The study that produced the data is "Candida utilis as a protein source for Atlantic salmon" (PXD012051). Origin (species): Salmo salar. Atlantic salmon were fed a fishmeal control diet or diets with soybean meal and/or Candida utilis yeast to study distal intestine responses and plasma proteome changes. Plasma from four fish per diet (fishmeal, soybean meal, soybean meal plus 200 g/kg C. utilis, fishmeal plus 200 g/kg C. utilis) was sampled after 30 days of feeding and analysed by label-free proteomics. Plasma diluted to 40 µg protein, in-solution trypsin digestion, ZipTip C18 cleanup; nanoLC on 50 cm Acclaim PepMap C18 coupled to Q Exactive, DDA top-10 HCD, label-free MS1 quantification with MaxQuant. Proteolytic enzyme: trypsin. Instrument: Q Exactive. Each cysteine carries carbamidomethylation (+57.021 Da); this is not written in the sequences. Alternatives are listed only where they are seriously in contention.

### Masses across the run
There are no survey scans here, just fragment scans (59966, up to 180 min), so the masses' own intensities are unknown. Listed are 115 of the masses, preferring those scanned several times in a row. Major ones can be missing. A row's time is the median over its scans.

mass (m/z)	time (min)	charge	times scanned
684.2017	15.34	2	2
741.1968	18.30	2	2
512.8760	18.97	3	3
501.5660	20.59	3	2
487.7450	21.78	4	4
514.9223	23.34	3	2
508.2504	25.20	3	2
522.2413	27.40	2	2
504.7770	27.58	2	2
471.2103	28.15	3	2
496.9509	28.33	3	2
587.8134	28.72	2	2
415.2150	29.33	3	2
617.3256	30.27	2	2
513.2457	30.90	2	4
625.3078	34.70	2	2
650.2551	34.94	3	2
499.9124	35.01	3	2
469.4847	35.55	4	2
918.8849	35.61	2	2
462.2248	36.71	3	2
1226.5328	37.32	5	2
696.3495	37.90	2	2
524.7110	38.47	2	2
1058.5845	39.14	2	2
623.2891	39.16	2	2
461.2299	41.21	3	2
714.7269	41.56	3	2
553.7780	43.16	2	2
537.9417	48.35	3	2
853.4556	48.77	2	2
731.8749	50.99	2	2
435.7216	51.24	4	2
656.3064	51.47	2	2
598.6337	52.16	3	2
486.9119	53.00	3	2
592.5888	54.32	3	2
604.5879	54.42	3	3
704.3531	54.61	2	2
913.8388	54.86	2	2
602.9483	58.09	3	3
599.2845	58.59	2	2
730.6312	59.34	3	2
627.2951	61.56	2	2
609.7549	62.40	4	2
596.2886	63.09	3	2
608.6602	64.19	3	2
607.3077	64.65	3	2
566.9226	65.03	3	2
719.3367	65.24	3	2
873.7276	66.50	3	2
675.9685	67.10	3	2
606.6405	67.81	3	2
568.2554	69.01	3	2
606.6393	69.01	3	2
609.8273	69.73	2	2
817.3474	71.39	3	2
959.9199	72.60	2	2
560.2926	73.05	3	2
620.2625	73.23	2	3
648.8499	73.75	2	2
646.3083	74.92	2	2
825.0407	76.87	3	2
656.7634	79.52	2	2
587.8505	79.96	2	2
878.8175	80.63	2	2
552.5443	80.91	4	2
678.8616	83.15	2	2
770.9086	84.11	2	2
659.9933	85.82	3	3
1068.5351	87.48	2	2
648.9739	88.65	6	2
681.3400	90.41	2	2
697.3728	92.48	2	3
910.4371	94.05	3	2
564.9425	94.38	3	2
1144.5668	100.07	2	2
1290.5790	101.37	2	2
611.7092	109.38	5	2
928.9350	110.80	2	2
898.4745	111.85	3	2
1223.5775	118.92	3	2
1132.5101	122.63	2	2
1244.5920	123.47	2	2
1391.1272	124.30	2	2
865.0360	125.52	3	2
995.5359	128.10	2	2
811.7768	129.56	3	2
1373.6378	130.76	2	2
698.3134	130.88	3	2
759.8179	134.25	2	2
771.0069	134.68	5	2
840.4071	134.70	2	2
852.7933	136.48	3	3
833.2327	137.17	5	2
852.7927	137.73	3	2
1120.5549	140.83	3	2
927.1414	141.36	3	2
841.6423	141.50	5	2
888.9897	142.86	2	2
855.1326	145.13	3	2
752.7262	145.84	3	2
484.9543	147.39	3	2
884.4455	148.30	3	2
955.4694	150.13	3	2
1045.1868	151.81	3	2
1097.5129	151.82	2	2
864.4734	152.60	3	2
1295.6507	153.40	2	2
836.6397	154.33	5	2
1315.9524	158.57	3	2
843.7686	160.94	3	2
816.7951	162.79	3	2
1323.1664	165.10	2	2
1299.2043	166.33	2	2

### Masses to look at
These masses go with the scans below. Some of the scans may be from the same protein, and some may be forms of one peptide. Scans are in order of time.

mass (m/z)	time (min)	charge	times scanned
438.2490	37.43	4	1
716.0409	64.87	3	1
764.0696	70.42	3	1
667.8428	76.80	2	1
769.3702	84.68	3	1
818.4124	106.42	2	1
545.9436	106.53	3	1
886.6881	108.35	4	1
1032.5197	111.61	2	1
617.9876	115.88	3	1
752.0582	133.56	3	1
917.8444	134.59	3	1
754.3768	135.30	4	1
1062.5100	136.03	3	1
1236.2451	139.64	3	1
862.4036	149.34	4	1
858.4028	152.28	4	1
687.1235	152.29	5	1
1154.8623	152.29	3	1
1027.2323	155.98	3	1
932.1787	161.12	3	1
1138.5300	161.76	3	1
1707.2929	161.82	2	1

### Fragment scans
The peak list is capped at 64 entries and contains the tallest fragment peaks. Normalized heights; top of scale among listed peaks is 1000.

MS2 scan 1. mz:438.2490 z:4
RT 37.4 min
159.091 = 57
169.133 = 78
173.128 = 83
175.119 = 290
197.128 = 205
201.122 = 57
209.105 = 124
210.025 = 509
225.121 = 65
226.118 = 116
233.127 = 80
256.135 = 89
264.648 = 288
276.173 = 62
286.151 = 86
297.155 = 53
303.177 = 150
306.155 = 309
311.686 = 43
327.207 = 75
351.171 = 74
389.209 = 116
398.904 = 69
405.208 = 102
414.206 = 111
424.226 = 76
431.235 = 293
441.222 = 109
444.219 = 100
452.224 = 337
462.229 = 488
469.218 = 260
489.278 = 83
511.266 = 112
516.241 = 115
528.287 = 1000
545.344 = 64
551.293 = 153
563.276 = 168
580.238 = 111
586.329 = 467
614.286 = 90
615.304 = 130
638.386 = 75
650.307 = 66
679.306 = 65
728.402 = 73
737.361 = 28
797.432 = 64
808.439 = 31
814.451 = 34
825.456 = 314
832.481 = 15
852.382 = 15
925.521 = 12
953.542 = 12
Best candidate: DKAHVVFKPSLPQQR
Conf.: almost certain
Competing matches: none
Marked peaks:
mz,ion
528.287,y(4)
452.224,b(4)
825.456,y(7)
431.235,y(3)
175.119,y(1)
264.648,y(4)(2+)
551.293,b(5)
303.177,y(2)
209.105,int AH
226.118,b(2)-H2O
511.266,y(4)-NH3
414.206,y(3)-NH3
256.135,y(4)-NH3(2+)
286.151,y(2)-NH3
173.128,int SL-CO
424.226,a(4)
728.402,y(6)
797.432,b(7)
201.122,int SL
297.155,b(3)-H2O
925.521,b(8)
953.542,y(8)

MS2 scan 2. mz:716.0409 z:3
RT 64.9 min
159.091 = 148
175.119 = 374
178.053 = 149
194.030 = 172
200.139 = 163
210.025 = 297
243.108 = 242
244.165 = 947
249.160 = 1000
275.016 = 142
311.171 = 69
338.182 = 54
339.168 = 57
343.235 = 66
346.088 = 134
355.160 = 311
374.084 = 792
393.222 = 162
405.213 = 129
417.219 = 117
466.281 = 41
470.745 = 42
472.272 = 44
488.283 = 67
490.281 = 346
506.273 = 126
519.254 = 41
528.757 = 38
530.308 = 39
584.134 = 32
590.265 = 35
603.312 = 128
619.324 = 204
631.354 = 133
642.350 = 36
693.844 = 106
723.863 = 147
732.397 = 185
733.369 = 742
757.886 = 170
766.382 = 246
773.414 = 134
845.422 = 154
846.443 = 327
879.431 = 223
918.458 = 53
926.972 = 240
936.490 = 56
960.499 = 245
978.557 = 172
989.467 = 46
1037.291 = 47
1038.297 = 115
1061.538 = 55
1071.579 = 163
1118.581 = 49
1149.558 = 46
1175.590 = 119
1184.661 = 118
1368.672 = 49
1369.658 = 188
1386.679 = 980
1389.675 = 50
Best candidate: YIQNIKPNGGTNINEALMR
Conf.: almost certain
Competing matches: none
Marked peaks:
mz,ion
249.160,a(2)
1386.679,y(13)
733.369,y(6)
175.119,y(1)
490.281,y(4)
846.443,y(7)
960.499,y(8)
243.108,int QN
926.972,y(17)-NH3(2+)
619.324,y(5)
1369.658,y(13)-NH3
757.886,y(14)(2+)
405.213,b(3)
506.273,b(9)-NH3(2+)
1175.590,y(11)
693.844,y(13)(2+)
1061.538,y(9)
1368.672,y(13)-H2O
1118.581,y(10)
472.272,y(4)-H2O
519.254,b(4)

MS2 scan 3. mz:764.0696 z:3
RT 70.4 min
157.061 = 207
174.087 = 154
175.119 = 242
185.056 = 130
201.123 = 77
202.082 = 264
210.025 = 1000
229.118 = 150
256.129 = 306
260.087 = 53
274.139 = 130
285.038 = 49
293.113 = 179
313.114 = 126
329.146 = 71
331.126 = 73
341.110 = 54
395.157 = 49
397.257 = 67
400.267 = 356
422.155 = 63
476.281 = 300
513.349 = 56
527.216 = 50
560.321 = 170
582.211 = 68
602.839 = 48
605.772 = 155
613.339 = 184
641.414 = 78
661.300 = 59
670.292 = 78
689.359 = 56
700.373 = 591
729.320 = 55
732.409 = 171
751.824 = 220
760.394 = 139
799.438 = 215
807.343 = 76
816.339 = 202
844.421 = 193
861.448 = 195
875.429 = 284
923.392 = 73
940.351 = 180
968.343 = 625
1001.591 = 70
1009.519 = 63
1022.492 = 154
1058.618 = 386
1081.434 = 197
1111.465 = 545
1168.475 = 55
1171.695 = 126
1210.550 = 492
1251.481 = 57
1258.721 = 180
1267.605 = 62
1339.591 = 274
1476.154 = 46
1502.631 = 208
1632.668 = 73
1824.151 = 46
Best candidate: SSVVNSGSNAQSIGFNVQIPKR picked at isotope +1
Conf.: more likely than not
Competing matches: none
Marked peaks:
mz,ion
1058.618,y(9)
400.267,y(3)
256.129,b(3)-H2O
175.119,y(1)
157.061,b(2)-H2O
1258.721,y(11)
274.139,b(3)
1171.695,y(10)
641.414,y(5)
1001.591,y(8)
513.349,y(4)

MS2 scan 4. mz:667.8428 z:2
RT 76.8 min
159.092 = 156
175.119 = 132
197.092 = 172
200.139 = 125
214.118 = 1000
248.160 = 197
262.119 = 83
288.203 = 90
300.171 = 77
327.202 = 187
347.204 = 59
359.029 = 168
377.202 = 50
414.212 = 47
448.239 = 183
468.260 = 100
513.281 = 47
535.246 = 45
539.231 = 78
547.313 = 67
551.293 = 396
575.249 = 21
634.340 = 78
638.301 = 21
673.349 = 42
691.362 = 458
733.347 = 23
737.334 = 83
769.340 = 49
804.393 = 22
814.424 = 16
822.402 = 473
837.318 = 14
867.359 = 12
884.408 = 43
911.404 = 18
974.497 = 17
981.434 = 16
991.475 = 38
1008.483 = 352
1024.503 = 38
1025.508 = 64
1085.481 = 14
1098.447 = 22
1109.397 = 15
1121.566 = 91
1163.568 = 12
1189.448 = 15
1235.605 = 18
Best candidate: VNIWMGSVAETK
Conf.: almost certain
Competing matches: none
Marked peaks:
mz,ion
214.118,b(2)
822.402,y(8)
691.362,y(7)
1008.483,y(9)
248.160,y(2)
327.202,b(3)
448.239,y(4)
197.092,b(2)-NH3
159.092,imm(W)
1121.566,y(10)
634.340,y(6)
300.171,int IW
547.313,y(5)
377.202,y(3)
513.281,b(4)
414.212,int NIW
673.349,y(7)-H2O
804.393,y(8)-H2O
1235.605,y(11)

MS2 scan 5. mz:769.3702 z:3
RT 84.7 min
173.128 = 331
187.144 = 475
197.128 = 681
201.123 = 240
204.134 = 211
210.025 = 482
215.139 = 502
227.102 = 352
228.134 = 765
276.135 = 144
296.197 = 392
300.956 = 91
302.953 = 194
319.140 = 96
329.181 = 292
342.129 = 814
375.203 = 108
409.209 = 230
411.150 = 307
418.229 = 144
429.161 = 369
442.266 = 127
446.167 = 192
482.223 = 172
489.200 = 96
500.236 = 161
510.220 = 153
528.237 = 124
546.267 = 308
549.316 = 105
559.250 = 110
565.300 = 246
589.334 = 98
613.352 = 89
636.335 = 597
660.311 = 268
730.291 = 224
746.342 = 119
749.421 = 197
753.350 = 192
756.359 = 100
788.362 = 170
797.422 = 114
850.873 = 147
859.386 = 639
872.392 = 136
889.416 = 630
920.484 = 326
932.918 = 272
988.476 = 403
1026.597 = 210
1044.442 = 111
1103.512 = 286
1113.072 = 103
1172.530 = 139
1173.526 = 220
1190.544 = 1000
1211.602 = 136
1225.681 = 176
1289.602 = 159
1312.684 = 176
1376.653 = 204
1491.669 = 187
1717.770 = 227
Best candidate: ITVQFPEDSVSDVTQNHFDK
Conf.: almost certain
Competing matches: none
Marked peaks:
mz,ion
1190.544,y(10)
342.129,int PED
228.134,int VQ
197.128,b(2)-H2O
859.386,y(15)(2+)
889.416,y(7)
215.139,b(2)
187.144,a(2)
988.476,y(8)
296.197,b(3)-H2O
429.161,int PEDS
227.102,int PE
173.128,int TV-CO
546.267,y(4)
329.181,int TVQ
1103.512,y(9)
932.918,y(16)(2+)
660.311,y(5)
201.123,int TV
409.209,y(3)
1717.770,y(15)
1173.526,y(10)-NH3
1376.653,y(12)
1491.669,y(13)
788.362,y(6)
1289.602,y(11)
850.873,y(15)-NH3(2+)
276.135,int QF
1172.530,y(10)-H2O
872.392,y(7)-NH3
442.266,b(4)
746.342,y(13)(2+)
797.422,b(7)-H2O
375.203,int VQF
589.334,b(5)
489.200,int FPED

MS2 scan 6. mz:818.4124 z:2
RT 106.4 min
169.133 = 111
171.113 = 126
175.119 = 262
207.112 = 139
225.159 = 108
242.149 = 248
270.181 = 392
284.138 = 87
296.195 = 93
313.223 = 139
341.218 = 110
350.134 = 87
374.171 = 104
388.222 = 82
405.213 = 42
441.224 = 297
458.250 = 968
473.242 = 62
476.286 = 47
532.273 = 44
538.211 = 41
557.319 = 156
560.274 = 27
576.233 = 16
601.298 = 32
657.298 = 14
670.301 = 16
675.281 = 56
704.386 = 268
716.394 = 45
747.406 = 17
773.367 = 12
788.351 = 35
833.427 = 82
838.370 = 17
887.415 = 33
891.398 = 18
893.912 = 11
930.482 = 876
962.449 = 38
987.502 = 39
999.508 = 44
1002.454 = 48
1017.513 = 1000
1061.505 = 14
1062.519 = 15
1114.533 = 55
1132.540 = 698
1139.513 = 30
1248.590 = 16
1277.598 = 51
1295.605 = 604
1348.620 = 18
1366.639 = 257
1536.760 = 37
Best candidate: VGLAYDSPEFVPWR
Conf.: almost certain
Competing matches: none
Marked peaks:
mz,ion
1017.513,y(8)
458.250,y(3)
930.482,y(7)
1132.540,y(9)
1295.605,y(10)
270.181,b(3)
441.224,y(3)-NH3
704.386,y(5)
175.119,y(1)
1366.639,y(11)
242.149,int GLA
557.319,y(4)
313.223,a(4)
171.113,int GL
341.218,b(4)
374.171,int PEF
350.134,int AYD
284.138,int PW
833.427,y(6)
473.242,int PEFV
1114.533,y(9)-H2O
1277.598,y(10)-H2O
999.508,y(8)-H2O
405.213,int GLAY
601.298,b(6)-H2O
1348.620,y(11)-H2O

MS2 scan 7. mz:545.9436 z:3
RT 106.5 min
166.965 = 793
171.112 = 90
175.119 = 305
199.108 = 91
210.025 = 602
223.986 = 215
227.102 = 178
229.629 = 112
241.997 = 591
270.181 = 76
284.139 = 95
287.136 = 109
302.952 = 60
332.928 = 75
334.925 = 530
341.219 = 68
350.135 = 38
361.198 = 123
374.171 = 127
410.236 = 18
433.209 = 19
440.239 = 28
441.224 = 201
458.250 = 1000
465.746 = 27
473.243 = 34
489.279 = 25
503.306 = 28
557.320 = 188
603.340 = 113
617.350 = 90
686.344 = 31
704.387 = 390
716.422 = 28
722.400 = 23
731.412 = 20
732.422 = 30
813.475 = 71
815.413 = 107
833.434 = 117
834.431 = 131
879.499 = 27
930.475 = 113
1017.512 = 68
The same neutral mass as scan 6, in a different charge state and at about the same time. The peaks in common include that scan's b(4), y(1), y(3), y(4), y(5), y(6), y(7) and y(8).
Best candidate: VGLAYDSPEFVPWR
Conf.: almost certain
Competing matches: none
Marked peaks:
mz,ion
458.250,y(3)
704.387,y(5)
175.119,y(1)
441.224,y(3)-NH3
557.320,y(4)
227.102,int PE
374.171,int PEF
361.198,y(2)
833.434,y(6)
930.475,y(7)
229.629,y(3)(2+)
815.413,y(6)-H2O
284.139,int PW
199.108,int PE-CO
171.112,int GL
270.181,b(3)
341.219,b(4)
1017.512,y(8)
350.135,int AYD
440.239,y(3)-H2O
465.746,y(7)(2+)

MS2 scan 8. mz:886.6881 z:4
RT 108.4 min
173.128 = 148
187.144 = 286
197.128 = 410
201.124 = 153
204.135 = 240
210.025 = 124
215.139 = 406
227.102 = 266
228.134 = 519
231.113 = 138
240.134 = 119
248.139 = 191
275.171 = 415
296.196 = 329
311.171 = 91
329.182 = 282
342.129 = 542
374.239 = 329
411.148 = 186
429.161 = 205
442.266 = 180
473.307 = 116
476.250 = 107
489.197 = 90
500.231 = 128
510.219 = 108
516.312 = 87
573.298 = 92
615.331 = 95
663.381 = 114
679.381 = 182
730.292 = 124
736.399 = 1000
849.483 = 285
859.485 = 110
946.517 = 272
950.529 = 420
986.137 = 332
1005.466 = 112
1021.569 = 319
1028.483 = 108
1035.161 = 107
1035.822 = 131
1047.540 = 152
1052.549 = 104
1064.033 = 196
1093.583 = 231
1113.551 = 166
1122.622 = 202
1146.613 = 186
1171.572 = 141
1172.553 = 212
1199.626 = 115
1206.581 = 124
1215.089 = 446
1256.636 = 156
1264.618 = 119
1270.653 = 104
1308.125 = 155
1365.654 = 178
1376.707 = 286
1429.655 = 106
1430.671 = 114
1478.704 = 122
Best candidate: ITVQFPEDSVSDVTQNHFDKYFSGSELVVAGK
Conf.: highly likely
Competing matches: none
Marked peaks:
mz,ion
342.129,int PED
228.134,int VAG
275.171,y(3)
197.128,b(2)-H2O
215.139,b(2)
296.196,b(3)-H2O
374.239,y(4)
187.144,a(2)
329.182,int TVQ
946.517,y(10)
204.135,y(2)
1093.583,y(11)
429.161,int PEDS
1064.033,y(19)(2+)
442.266,b(4)
1113.551,y(20)(2+)
1256.636,y(12)
473.307,y(5)
859.485,y(9)
476.250,int TVQF
1429.655,y(26)(2+)
311.171,int TVQ-H2O
489.197,int FPED

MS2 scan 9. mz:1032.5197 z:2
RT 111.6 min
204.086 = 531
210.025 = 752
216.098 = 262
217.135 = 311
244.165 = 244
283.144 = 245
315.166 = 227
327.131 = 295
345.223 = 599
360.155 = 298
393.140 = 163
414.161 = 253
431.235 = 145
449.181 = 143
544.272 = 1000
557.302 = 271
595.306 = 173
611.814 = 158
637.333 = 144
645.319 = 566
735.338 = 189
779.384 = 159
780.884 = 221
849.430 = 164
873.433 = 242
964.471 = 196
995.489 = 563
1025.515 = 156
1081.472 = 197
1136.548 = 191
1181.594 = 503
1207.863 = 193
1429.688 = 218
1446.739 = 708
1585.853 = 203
Best candidate: VNTYFGTVSVFYQPDGIR picked at isotope +1
Conf.: more likely than not
Competing matches: none
Marked peaks:
mz,ion
345.223,y(3)
995.489,y(8)
1181.594,y(10)
557.302,y(5)
315.166,b(3)

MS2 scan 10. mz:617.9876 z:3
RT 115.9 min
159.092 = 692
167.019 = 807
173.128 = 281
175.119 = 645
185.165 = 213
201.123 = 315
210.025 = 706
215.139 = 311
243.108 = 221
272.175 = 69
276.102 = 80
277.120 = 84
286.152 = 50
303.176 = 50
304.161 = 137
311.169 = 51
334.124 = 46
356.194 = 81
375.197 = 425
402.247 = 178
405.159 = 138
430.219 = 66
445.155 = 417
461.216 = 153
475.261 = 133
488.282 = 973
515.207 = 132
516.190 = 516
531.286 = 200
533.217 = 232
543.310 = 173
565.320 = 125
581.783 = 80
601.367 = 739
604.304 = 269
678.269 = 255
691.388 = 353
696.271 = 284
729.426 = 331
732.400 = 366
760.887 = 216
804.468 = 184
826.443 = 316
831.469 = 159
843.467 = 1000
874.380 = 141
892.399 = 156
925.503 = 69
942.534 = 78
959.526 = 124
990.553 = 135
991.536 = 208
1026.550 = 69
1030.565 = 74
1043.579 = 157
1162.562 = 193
Best candidate: QM[Oxidation]WAYITVNQLLAER
Conf.: almost certain
Competing matches: none
Marked peaks:
mz,ion
843.467,y(7)
488.282,y(4)
601.367,y(5)
159.092,imm(W)
175.119,y(1)
516.190,b(4)-NH3
375.197,y(3)
445.155,b(3)-NH3
729.426,y(6)
826.443,y(7)-NH3
201.123,int TV
215.139,int IT
696.271,b(5)
173.128,int TV-CO
678.269,b(5)-H2O
533.217,b(4)
243.108,int NQ
1043.579,y(9)
892.399,b(7)-H2O
405.159,int M[Oxidation]WA
304.161,y(2)
515.207,b(4)-H2O
356.194,int NQL
276.102,b(2)
942.534,y(8)
925.503,y(8)-NH3
1026.550,y(9)-NH3
286.152,y(2)-H2O
334.124,int M[Oxidation]W

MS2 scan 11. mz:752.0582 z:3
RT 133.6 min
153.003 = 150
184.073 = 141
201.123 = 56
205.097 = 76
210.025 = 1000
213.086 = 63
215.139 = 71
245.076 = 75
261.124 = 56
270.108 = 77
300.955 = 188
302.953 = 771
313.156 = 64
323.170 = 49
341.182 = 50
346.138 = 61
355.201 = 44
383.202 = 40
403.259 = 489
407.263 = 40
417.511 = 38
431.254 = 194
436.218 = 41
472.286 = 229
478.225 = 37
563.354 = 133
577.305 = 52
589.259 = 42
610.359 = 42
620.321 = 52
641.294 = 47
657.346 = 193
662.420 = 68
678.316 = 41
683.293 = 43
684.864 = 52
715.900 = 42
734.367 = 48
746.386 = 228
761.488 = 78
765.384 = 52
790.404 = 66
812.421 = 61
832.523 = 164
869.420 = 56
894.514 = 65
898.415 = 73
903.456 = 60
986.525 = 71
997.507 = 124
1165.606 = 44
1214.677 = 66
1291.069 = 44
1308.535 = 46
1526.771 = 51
Best candidate: YPSFGEAASEPDGLAVVGVFLK picked at isotope +1
Conf.: highly likely
Competing matches: none
Marked peaks:
mz,ion
832.523,y(8)
563.354,y(5)
761.488,y(7)
662.420,y(6)
261.124,b(2)
1308.535,b(13)
715.900,y(14)(2+)
407.263,y(3)

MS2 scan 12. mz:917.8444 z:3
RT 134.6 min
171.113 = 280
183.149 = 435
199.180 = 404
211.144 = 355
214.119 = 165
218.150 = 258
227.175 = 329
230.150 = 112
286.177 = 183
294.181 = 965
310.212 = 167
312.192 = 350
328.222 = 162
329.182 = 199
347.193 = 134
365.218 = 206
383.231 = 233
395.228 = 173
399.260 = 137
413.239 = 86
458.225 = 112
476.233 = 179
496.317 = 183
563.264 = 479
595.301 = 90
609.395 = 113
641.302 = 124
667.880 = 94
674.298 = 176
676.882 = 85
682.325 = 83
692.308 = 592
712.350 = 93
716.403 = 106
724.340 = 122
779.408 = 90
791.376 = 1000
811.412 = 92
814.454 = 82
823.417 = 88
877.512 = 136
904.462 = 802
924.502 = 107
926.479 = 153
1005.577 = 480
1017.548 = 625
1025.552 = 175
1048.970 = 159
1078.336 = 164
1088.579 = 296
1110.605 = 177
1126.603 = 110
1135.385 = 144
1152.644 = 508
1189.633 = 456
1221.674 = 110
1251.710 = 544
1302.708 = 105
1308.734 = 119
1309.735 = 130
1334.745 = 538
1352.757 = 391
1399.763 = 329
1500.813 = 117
Best candidate: ILTLAVEHQFVTPLTALLVESEEAK
Conf.: almost certain
Competing matches: none
Marked peaks:
mz,ion
791.376,y(7)
294.181,int TPL-H2O
904.462,y(8)
1017.548,y(9)
692.308,y(6)
1251.710,b(11)
1334.745,b(12)-H2O
1152.644,b(10)
1005.577,b(9)
563.264,y(5)
1189.633,y(11)
183.149,int PL-CO
199.180,a(2)
1352.757,b(12)
211.144,int PL
312.192,int TPL
1399.763,y(13)
227.175,b(2)
1088.579,y(10)
171.113,int AV
218.150,y(2)
383.231,int PLTA
329.182,y(3)-H2O
286.177,int TLA
476.233,y(4)
674.298,y(6)-H2O
310.212,b(3)-H2O
328.222,b(3)
399.260,int LTLA
877.512,b(8)
347.193,y(3)
1500.813,y(14)
609.395,int PLTALL
458.225,y(4)-H2O
716.403,b(13)-H2O(2+)
1302.708,y(12)
667.880,b(12)-H2O(2+)
413.239,int LAVE
676.882,b(12)(2+)

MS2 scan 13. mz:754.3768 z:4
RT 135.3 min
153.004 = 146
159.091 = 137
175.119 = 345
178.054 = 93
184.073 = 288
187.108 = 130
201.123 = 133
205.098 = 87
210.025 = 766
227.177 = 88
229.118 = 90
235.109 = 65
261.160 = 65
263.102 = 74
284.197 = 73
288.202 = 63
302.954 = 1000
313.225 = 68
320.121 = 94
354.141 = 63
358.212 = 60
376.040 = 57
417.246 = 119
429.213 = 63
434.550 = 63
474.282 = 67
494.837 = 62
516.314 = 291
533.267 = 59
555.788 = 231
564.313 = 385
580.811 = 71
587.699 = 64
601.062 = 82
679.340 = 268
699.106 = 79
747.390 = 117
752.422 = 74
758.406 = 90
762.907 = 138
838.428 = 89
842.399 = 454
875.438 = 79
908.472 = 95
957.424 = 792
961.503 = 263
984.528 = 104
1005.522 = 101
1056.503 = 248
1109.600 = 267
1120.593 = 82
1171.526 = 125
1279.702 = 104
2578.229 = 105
Best candidate: KVMREEFSLFSLGIGFDVDYDFLER picked at isotope +2
Conf.: highly likely
Competing matches: none
Marked peaks:
mz,ion
957.424,y(7)
842.399,y(6)
564.313,y(4)
175.119,y(1)
679.340,y(5)
1056.503,y(8)
762.907,b(13)(2+)
1171.526,y(9)
417.246,y(3)
2578.229,b(22)-H2O
1120.593,b(9)
284.197,int LGI

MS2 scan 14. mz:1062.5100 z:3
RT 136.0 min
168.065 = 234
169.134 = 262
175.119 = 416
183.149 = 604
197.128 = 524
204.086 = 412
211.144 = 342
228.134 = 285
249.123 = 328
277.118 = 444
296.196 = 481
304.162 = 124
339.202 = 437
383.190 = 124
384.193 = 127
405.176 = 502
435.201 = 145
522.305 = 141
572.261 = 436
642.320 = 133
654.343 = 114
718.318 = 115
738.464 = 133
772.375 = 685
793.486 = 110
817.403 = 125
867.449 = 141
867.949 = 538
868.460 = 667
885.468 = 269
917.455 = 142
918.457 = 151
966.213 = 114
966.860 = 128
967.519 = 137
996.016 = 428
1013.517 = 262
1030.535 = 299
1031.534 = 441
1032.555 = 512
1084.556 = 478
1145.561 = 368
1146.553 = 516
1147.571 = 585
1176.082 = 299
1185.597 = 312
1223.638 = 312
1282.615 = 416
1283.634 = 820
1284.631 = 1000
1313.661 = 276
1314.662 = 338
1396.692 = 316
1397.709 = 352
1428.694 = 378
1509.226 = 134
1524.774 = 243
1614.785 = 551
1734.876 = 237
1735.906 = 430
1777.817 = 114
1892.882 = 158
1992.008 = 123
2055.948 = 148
Best candidate: FEEMSIVPVVYNYWDQTAQIALH[Oxidation]MER
Conf.: less likely
Competing matches: FEEMSIVPVVYNYWDQTAQIALHM[Oxidation]ER (less likely)
Marked peaks for the leading candidate:
mz,ion
772.375,y(6)
1614.785,y(13)
296.196,int VPV
1084.556,y(9)
277.118,b(2)
175.119,y(1)
1428.694,y(12)
1314.662,y(11)+i
249.123,a(2)
1185.597,y(10)
1313.661,y(11)
885.468,y(7)
1013.517,y(8)
435.201,y(3)
867.449,y(7)-H2O
304.162,y(2)
1777.817,y(14)

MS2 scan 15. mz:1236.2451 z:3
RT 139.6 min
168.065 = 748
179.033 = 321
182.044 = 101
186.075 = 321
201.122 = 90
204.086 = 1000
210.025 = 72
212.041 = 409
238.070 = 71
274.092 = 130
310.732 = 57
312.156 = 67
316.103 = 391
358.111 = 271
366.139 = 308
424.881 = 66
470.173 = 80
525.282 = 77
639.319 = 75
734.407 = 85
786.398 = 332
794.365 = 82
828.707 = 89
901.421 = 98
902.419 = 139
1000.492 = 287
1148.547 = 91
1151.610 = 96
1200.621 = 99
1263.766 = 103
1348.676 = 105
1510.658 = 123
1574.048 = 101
Best candidate: MKQTVEAMQTILDDLTM[Oxidation]DDYFSIVDFNHNVR picked at isotope +1
Conf.: about even
Competing matches: MKQTVEAM[Oxidation]QTILDDLTMDDYFSIVDFNHNVR picked at isotope +1 (less likely); M[Oxidation]KQTVEAMQTILDDLTMDDYFSIVDFNHNVR picked at isotope +1 (less likely)
Marked peaks for the leading candidate:
mz,ion
786.398,y(6)
1000.492,y(8)
902.419,b(8)-NH3
1200.621,y(10)
901.421,y(7)
1148.547,b(10)
794.365,b(14)-NH3(2+)
525.282,y(4)

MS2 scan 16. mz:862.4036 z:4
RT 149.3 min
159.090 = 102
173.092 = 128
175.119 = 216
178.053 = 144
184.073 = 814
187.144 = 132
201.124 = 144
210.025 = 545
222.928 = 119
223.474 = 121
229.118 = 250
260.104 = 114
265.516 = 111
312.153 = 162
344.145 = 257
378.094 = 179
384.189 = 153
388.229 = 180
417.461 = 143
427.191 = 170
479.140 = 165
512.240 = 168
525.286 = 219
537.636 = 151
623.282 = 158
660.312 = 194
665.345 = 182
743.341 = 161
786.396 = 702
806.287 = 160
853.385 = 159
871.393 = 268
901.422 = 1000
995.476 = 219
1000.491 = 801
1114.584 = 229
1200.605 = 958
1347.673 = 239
Best candidate: QTVEAMQTILDDLTM[Oxidation]DDYFSIVDFNHNVR
Conf.: more likely than not
Competing matches: QTVEAM[Oxidation]QTILDDLTMDDYFSIVDFNHNVR (less likely)
Marked peaks for the leading candidate:
mz,ion
901.422,y(7)
1200.605,y(10)
1000.491,y(8)
786.396,y(6)
871.393,b(8)-H2O
344.145,int LDD
229.118,int VE
1347.673,y(11)
525.286,y(4)
175.119,y(1)
388.229,y(3)
378.094,int M[Oxidation]DD
479.140,int TM[Oxidation]DD
312.153,b(3)-NH3
201.124,int TV
260.104,int MQ

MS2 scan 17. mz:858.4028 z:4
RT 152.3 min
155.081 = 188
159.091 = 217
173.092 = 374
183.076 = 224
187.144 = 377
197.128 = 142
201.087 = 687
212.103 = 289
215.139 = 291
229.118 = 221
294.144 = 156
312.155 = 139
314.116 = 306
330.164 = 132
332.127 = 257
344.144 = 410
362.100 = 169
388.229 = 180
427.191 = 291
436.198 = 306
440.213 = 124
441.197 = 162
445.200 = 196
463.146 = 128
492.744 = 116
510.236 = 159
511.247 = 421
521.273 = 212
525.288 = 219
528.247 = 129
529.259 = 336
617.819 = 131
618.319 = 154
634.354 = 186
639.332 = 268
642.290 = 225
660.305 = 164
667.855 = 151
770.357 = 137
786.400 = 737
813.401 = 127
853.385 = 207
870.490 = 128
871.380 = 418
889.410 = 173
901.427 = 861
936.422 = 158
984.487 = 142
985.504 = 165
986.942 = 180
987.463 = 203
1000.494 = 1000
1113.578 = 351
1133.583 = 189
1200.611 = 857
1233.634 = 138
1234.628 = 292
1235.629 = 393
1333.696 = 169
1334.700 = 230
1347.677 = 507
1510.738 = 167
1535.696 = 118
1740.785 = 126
Best candidate: QTVEAMQTILDDLTMDDYFSIVDFNHNVR
Conf.: almost certain
Competing matches: none
Marked peaks:
mz,ion
1000.494,y(8)
901.427,y(7)
1200.611,y(10)
786.400,y(6)
201.087,int EA
1347.677,y(11)
511.247,b(5)-H2O
344.144,int LDD
187.144,int TI-CO
173.092,int EA-CO
1113.578,y(9)
529.259,b(5)
314.116,int EAM-H2O
215.139,int TI
212.103,b(2)-H2O
639.332,y(5)
332.127,int EAM
642.290,b(6)-H2O
183.076,int EA-H2O
229.118,int VE
525.288,y(4)
986.942,y(16)(2+)
388.229,y(3)
889.410,b(8)
362.100,int MDD
1510.738,y(12)
660.305,b(6)
441.197,b(4)-NH3
936.422,y(15)(2+)
197.128,int TI-H2O
984.487,b(9)-H2O
312.155,b(3)-NH3
770.357,b(7)-H2O
330.164,int TVE
463.146,int TMDD
1740.785,y(14)
440.213,b(4)-H2O

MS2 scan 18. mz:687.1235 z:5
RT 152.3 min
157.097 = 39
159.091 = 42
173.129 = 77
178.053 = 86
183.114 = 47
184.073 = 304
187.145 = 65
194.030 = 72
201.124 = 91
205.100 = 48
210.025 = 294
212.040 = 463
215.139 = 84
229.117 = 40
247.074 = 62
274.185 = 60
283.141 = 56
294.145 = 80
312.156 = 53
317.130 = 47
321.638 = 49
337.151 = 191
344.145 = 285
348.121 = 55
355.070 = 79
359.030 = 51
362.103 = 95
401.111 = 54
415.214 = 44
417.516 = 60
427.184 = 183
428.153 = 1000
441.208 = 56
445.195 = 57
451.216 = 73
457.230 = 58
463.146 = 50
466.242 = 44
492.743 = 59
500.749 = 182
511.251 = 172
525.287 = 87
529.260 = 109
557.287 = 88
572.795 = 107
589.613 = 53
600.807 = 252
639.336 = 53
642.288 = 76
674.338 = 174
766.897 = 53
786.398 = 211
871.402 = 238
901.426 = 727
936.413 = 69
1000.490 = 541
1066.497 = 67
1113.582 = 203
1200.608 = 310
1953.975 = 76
Best candidate: QTVEAMQTILDDLTMDDYFSIVDFNHNVR picked at isotope +1
Conf.: highly likely
Competing matches: none
Marked peaks:
mz,ion
901.426,y(7)
1000.490,y(8)
1200.608,y(10)
344.145,int LDD
600.807,y(10)(2+)
871.402,b(8)-H2O
786.398,y(6)
1113.582,y(9)
500.749,y(8)(2+)
674.338,y(11)(2+)
511.251,b(5)-H2O
529.260,b(5)
362.103,int MDD
201.124,int TV
557.287,y(9)(2+)
525.287,y(4)
215.139,int TI
173.129,int TV-CO
642.288,b(6)-H2O
451.216,y(7)(2+)
936.413,y(15)(2+)
187.145,int TI-CO
247.074,int MD
274.185,y(2)
457.230,int ILDD
445.195,int DDLT
348.121,int TMD
312.156,b(3)-NH3
639.336,y(5)
463.146,int TMDD
183.114,int TV-H2O
415.214,int SIVD
229.117,int VE

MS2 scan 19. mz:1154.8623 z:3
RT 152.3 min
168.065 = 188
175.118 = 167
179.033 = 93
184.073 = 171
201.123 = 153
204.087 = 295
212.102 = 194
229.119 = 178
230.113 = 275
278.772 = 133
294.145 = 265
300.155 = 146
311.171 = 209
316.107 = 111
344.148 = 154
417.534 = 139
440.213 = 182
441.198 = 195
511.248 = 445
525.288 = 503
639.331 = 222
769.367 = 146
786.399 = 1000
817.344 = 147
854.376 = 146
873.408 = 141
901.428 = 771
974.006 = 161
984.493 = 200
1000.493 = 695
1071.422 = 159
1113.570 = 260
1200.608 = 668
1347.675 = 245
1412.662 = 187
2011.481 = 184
Against scan 17, the neutral mass is about 31.98 Da heavier. The peaks in common include that scan's y(4), y(5), y(6), y(7), y(8), y(9), y(10) and y(11).
Best candidate: QTVEAM[Oxidation]QTILDDLTM[Oxidation]DDYFSIVDFNHNVR
Conf.: highly likely
Competing matches: none
Marked peaks:
mz,ion
786.399,y(6)
901.428,y(7)
1000.493,y(8)
1200.608,y(10)
525.288,y(4)
511.248,b(5)-H2O
230.113,b(2)
1113.570,y(9)
1347.675,y(11)
639.331,y(5)
311.171,b(3)-H2O
441.198,b(4)-NH3
212.102,b(2)-H2O
440.213,b(4)-H2O
229.119,int VE
175.118,y(1)
201.123,int TV
769.367,y(6)-NH3
300.155,int VEA

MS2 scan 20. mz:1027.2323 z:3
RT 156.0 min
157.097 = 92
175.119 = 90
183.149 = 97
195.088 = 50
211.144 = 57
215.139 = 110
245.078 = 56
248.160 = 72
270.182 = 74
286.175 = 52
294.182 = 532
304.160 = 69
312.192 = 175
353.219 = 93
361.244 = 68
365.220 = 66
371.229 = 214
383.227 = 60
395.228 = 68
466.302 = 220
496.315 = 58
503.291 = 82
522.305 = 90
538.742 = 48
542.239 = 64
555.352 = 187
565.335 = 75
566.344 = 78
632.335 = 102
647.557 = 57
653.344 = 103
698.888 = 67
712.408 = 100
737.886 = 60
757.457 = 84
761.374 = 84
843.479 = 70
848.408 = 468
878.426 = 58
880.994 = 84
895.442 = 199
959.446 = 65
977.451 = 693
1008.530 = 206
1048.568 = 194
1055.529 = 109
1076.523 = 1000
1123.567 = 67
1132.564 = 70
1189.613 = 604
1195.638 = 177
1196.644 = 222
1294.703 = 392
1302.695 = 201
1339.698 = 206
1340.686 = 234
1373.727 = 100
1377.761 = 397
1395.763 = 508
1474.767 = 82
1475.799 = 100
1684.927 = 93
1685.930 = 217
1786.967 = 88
Best candidate: [Carbamyl]-ILTLAVEHQFVTPLTALLVESEEAKER
Conf.: more likely than not
Competing matches: none
Marked peaks:
mz,ion
1076.523,y(9)
977.451,y(8)
1189.613,y(10)
294.182,int TPL-H2O
1395.763,b(12)
848.408,y(7)
1377.761,b(12)-H2O
1294.703,b(11)
1196.644,b(10)+i
466.302,b(4)-H2O
371.229,b(3)
1302.695,y(11)
1048.568,b(9)
555.352,b(5)
1195.638,b(10)
312.192,int TPL
215.139,int LT
632.335,y(5)
1475.799,b(13)-NH3
1373.727,y(12)
183.149,int PL-CO
353.219,b(3)-H2O
1684.927,y(15)
157.097,b(1)
175.119,y(1)
880.994,b(16)-NH3(2+)
761.374,y(6)
1474.767,y(13)
503.291,y(4)
270.182,b(2)
304.160,y(2)
959.446,y(8)-H2O
542.239,int EHQF
737.886,y(13)(2+)
383.227,int PLTA
496.315,int PLTAL
211.144,int PL
286.175,int TLA

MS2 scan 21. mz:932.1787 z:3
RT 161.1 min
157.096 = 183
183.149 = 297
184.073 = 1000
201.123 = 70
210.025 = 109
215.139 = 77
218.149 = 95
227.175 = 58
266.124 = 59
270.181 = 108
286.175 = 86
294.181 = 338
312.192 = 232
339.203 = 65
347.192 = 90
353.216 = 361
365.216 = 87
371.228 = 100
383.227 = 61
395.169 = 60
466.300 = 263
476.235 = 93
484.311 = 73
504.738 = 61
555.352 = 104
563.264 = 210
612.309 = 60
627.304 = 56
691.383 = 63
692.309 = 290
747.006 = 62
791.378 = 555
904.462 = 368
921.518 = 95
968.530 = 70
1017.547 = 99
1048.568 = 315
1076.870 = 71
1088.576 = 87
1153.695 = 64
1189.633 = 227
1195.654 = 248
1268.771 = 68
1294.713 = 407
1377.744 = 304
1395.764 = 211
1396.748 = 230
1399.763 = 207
Relative to scan 12, this peptide measures about 43.00 Da heavier. Recurring here: that scan's y(5), y(6), y(7), y(8), y(9), y(10), y(11) and y(13). Shifted by that mass: that scan's b(2) to 270.181, b(3) to 371.228, b(9) to 1048.568, b(10) to 1195.654, b(11) to 1294.713.
Best candidate: [Carbamyl]-ILTLAVEHQFVTPLTALLVESEEAK
Conf.: highly likely
Competing matches: none
Marked peaks:
mz,ion
791.378,y(7)
1294.713,b(11)
904.462,y(8)
353.216,b(3)-H2O
294.181,int TPL-H2O
1048.568,b(9)
1377.744,b(12)-H2O
692.309,y(6)
466.300,b(4)-H2O
1195.654,b(10)
312.192,int TPL
1189.633,y(11)
1395.764,b(12)
563.264,y(5)
1399.763,y(13)
157.096,b(1)
270.181,b(2)
555.352,b(5)
371.228,b(3)
1017.547,y(9)
218.149,y(2)
476.235,y(4)
347.192,y(3)
1088.576,y(10)
286.175,int TLA
215.139,int LT
484.311,b(4)
201.123,y(2)-NH3
691.383,y(13)-H2O(2+)
383.227,int PLTA
395.169,int EHQ
266.124,int HQ
227.175,int LL

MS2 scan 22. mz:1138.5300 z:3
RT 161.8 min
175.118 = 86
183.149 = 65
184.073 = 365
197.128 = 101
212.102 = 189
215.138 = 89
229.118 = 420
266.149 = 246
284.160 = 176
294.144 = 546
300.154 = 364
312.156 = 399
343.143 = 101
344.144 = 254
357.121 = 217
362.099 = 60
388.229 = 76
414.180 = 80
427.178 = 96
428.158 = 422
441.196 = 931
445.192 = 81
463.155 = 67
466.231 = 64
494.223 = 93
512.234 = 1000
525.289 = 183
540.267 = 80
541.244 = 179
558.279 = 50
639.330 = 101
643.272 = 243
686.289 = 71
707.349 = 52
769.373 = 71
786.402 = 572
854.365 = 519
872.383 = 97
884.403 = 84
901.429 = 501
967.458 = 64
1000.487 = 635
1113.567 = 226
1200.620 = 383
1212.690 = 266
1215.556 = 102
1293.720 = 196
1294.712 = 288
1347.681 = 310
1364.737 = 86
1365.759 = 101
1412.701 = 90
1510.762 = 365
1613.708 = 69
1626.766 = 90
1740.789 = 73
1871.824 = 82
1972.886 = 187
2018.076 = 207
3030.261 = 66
Against scan 17, this peptide measures about 17.01 Da lighter. The peaks in common include scan 17's y(6), y(7), y(8), y(9), y(10), y(11), y(12) and y(14). Moved by the same mass: scan 17's b(5) to 512.234, b(8) to 872.383.
Best candidate: [Gln->pyro-Glu]-QTVEAMQTILDDLTMDDYFSIVDFNHNVR
Conf.: almost certain
Competing matches: none
Marked peaks:
mz,ion
512.234,b(5)
441.196,b(4)
1000.487,y(8)
786.402,y(6)
294.144,b(3)-H2O
854.365,b(8)-H2O
901.429,y(7)
229.118,int VE
312.156,b(3)
1200.620,y(10)
1510.762,y(12)
300.154,int VEA
1347.681,y(11)
344.144,int LDD
643.272,b(6)
1113.567,y(9)
1972.886,y(16)
525.289,y(4)
284.160,a(3)
639.330,y(5)
197.128,int TI-H2O
872.383,b(8)
494.223,b(5)-H2O
215.138,int TI
175.118,y(1)
884.403,y(7)-NH3
1871.824,y(15)
445.192,int DDLT
388.229,y(3)
1740.789,y(14)
769.373,y(6)-NH3
967.458,b(9)-H2O
362.099,int MDD

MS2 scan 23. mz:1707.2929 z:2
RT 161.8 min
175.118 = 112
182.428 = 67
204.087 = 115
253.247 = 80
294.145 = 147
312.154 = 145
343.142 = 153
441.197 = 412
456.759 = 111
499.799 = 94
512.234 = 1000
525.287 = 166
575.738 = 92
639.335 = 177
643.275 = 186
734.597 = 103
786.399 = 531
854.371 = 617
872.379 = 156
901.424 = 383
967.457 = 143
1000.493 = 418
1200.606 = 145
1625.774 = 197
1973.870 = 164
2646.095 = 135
The same neutral mass as scan 22, in a different charge state and at about the same time. The peaks in common include scan 22's b(8), y(1), y(4), y(5), y(6), y(7), y(8) and y(10).
Best candidate: [Gln->pyro-Glu]-QTVEAMQTILDDLTMDDYFSIVDFNHNVR
Conf.: highly likely
Competing matches: none
Marked peaks:
mz,ion
512.234,b(5)
854.371,b(8)-H2O
786.399,y(6)
1000.493,y(8)
441.197,b(4)
901.424,y(7)
1625.774,y(13)
643.275,b(6)
639.335,y(5)
525.287,y(4)
872.379,b(8)
294.145,b(3)-H2O
312.154,b(3)
1200.606,y(10)
967.457,b(9)-H2O
175.118,y(1)

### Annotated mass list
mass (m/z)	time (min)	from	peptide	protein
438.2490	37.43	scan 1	DKAHVVFKPSLPQQR	a variant or close relative of Inter-alpha-trypsin inhibitor heavy chain H2 (A0A1S3SG78)
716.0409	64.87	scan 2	YIQNIKPNGGTNINEALMR	Inter-alpha-trypsin inhibitor heavy chain H2 (A0A1S3SG78)
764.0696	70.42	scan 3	SSVVNSGSNAQSIGFNVQIPKR picked at isotope +1 (uncertain)	Inter-alpha-trypsin inhibitor heavy chain H2 (A0A1S3SG78), if the peptide is right
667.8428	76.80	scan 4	VNIWMGSVAETK	epd2
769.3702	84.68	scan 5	ITVQFPEDSVSDVTQNHFDK	Inter-alpha-trypsin inhibitor heavy chain H2 (A0A1S3SG78)
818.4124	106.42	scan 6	VGLAYDSPEFVPWR	lcn15
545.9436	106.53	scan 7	VGLAYDSPEFVPWR	lcn15
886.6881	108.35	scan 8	ITVQFPEDSVSDVTQNHFDKYFSGSELVVAGK	Inter-alpha-trypsin inhibitor heavy chain H2 (A0A1S3SG78)
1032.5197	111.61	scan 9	VNTYFGTVSVFYQPDGIR picked at isotope +1 (uncertain)	Inter-alpha-trypsin inhibitor heavy chain H2 (A0A1S3SG78), if the peptide is right
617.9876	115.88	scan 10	QM[Oxidation]WAYITVNQLLAER	Inter-alpha-trypsin inhibitor heavy chain H2 (A0A1S3SG78)
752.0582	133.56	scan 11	YPSFGEAASEPDGLAVVGVFLK picked at isotope +1	CAHZ
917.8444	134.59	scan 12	ILTLAVEHQFVTPLTALLVESEEAK	Inter-alpha-trypsin inhibitor heavy chain H2 (A0A1S3SG78)
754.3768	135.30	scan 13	KVMREEFSLFSLGIGFDVDYDFLER picked at isotope +2	Inter-alpha-trypsin inhibitor heavy chain H2 (A0A1S3SG78)
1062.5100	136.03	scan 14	FEEMSIVPVVYNYWDQTAQIALH[Oxidation]MER (only a guess)	-
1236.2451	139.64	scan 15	MKQTVEAMQTILDDLTM[Oxidation]DDYFSIVDFNHNVR picked at isotope +1 (only a guess)	Inter-alpha-trypsin inhibitor heavy chain H2 (A0A1S3SG78), if the peptide is right
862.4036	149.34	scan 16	QTVEAMQTILDDLTM[Oxidation]DDYFSIVDFNHNVR (site uncertain)	Inter-alpha-trypsin inhibitor heavy chain H2 (A0A1S3SG78)
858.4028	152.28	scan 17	QTVEAMQTILDDLTMDDYFSIVDFNHNVR	Inter-alpha-trypsin inhibitor heavy chain H2 (A0A1S3SG78)
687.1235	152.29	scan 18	QTVEAMQTILDDLTMDDYFSIVDFNHNVR picked at isotope +1	Inter-alpha-trypsin inhibitor heavy chain H2 (A0A1S3SG78)
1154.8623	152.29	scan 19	QTVEAM[Oxidation]QTILDDLTM[Oxidation]DDYFSIVDFNHNVR	Inter-alpha-trypsin inhibitor heavy chain H2 (A0A1S3SG78)
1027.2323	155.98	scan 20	[Carbamyl]-ILTLAVEHQFVTPLTALLVESEEAKER (uncertain)	Inter-alpha-trypsin inhibitor heavy chain H2 (A0A1S3SG78), if the peptide is right
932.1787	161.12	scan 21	[Carbamyl]-ILTLAVEHQFVTPLTALLVESEEAK	Inter-alpha-trypsin inhibitor heavy chain H2 (A0A1S3SG78)
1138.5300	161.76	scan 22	[Gln->pyro-Glu]-QTVEAMQTILDDLTMDDYFSIVDFNHNVR	Inter-alpha-trypsin inhibitor heavy chain H2 (A0A1S3SG78)
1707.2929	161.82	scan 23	[Gln->pyro-Glu]-QTVEAMQTILDDLTMDDYFSIVDFNHNVR	Inter-alpha-trypsin inhibitor heavy chain H2 (A0A1S3SG78)

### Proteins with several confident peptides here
- Scans 1, 2, 5, 8, 10, 12, 13, 16, 17, 18, 19, 21, 22 and 23: 8 peptides of Inter-alpha-trypsin inhibitor heavy chain H2 (LOC106609267, A0A1S3SG78) or of its close relatives. Scans 3, 9, 15 and 20 may belong here too.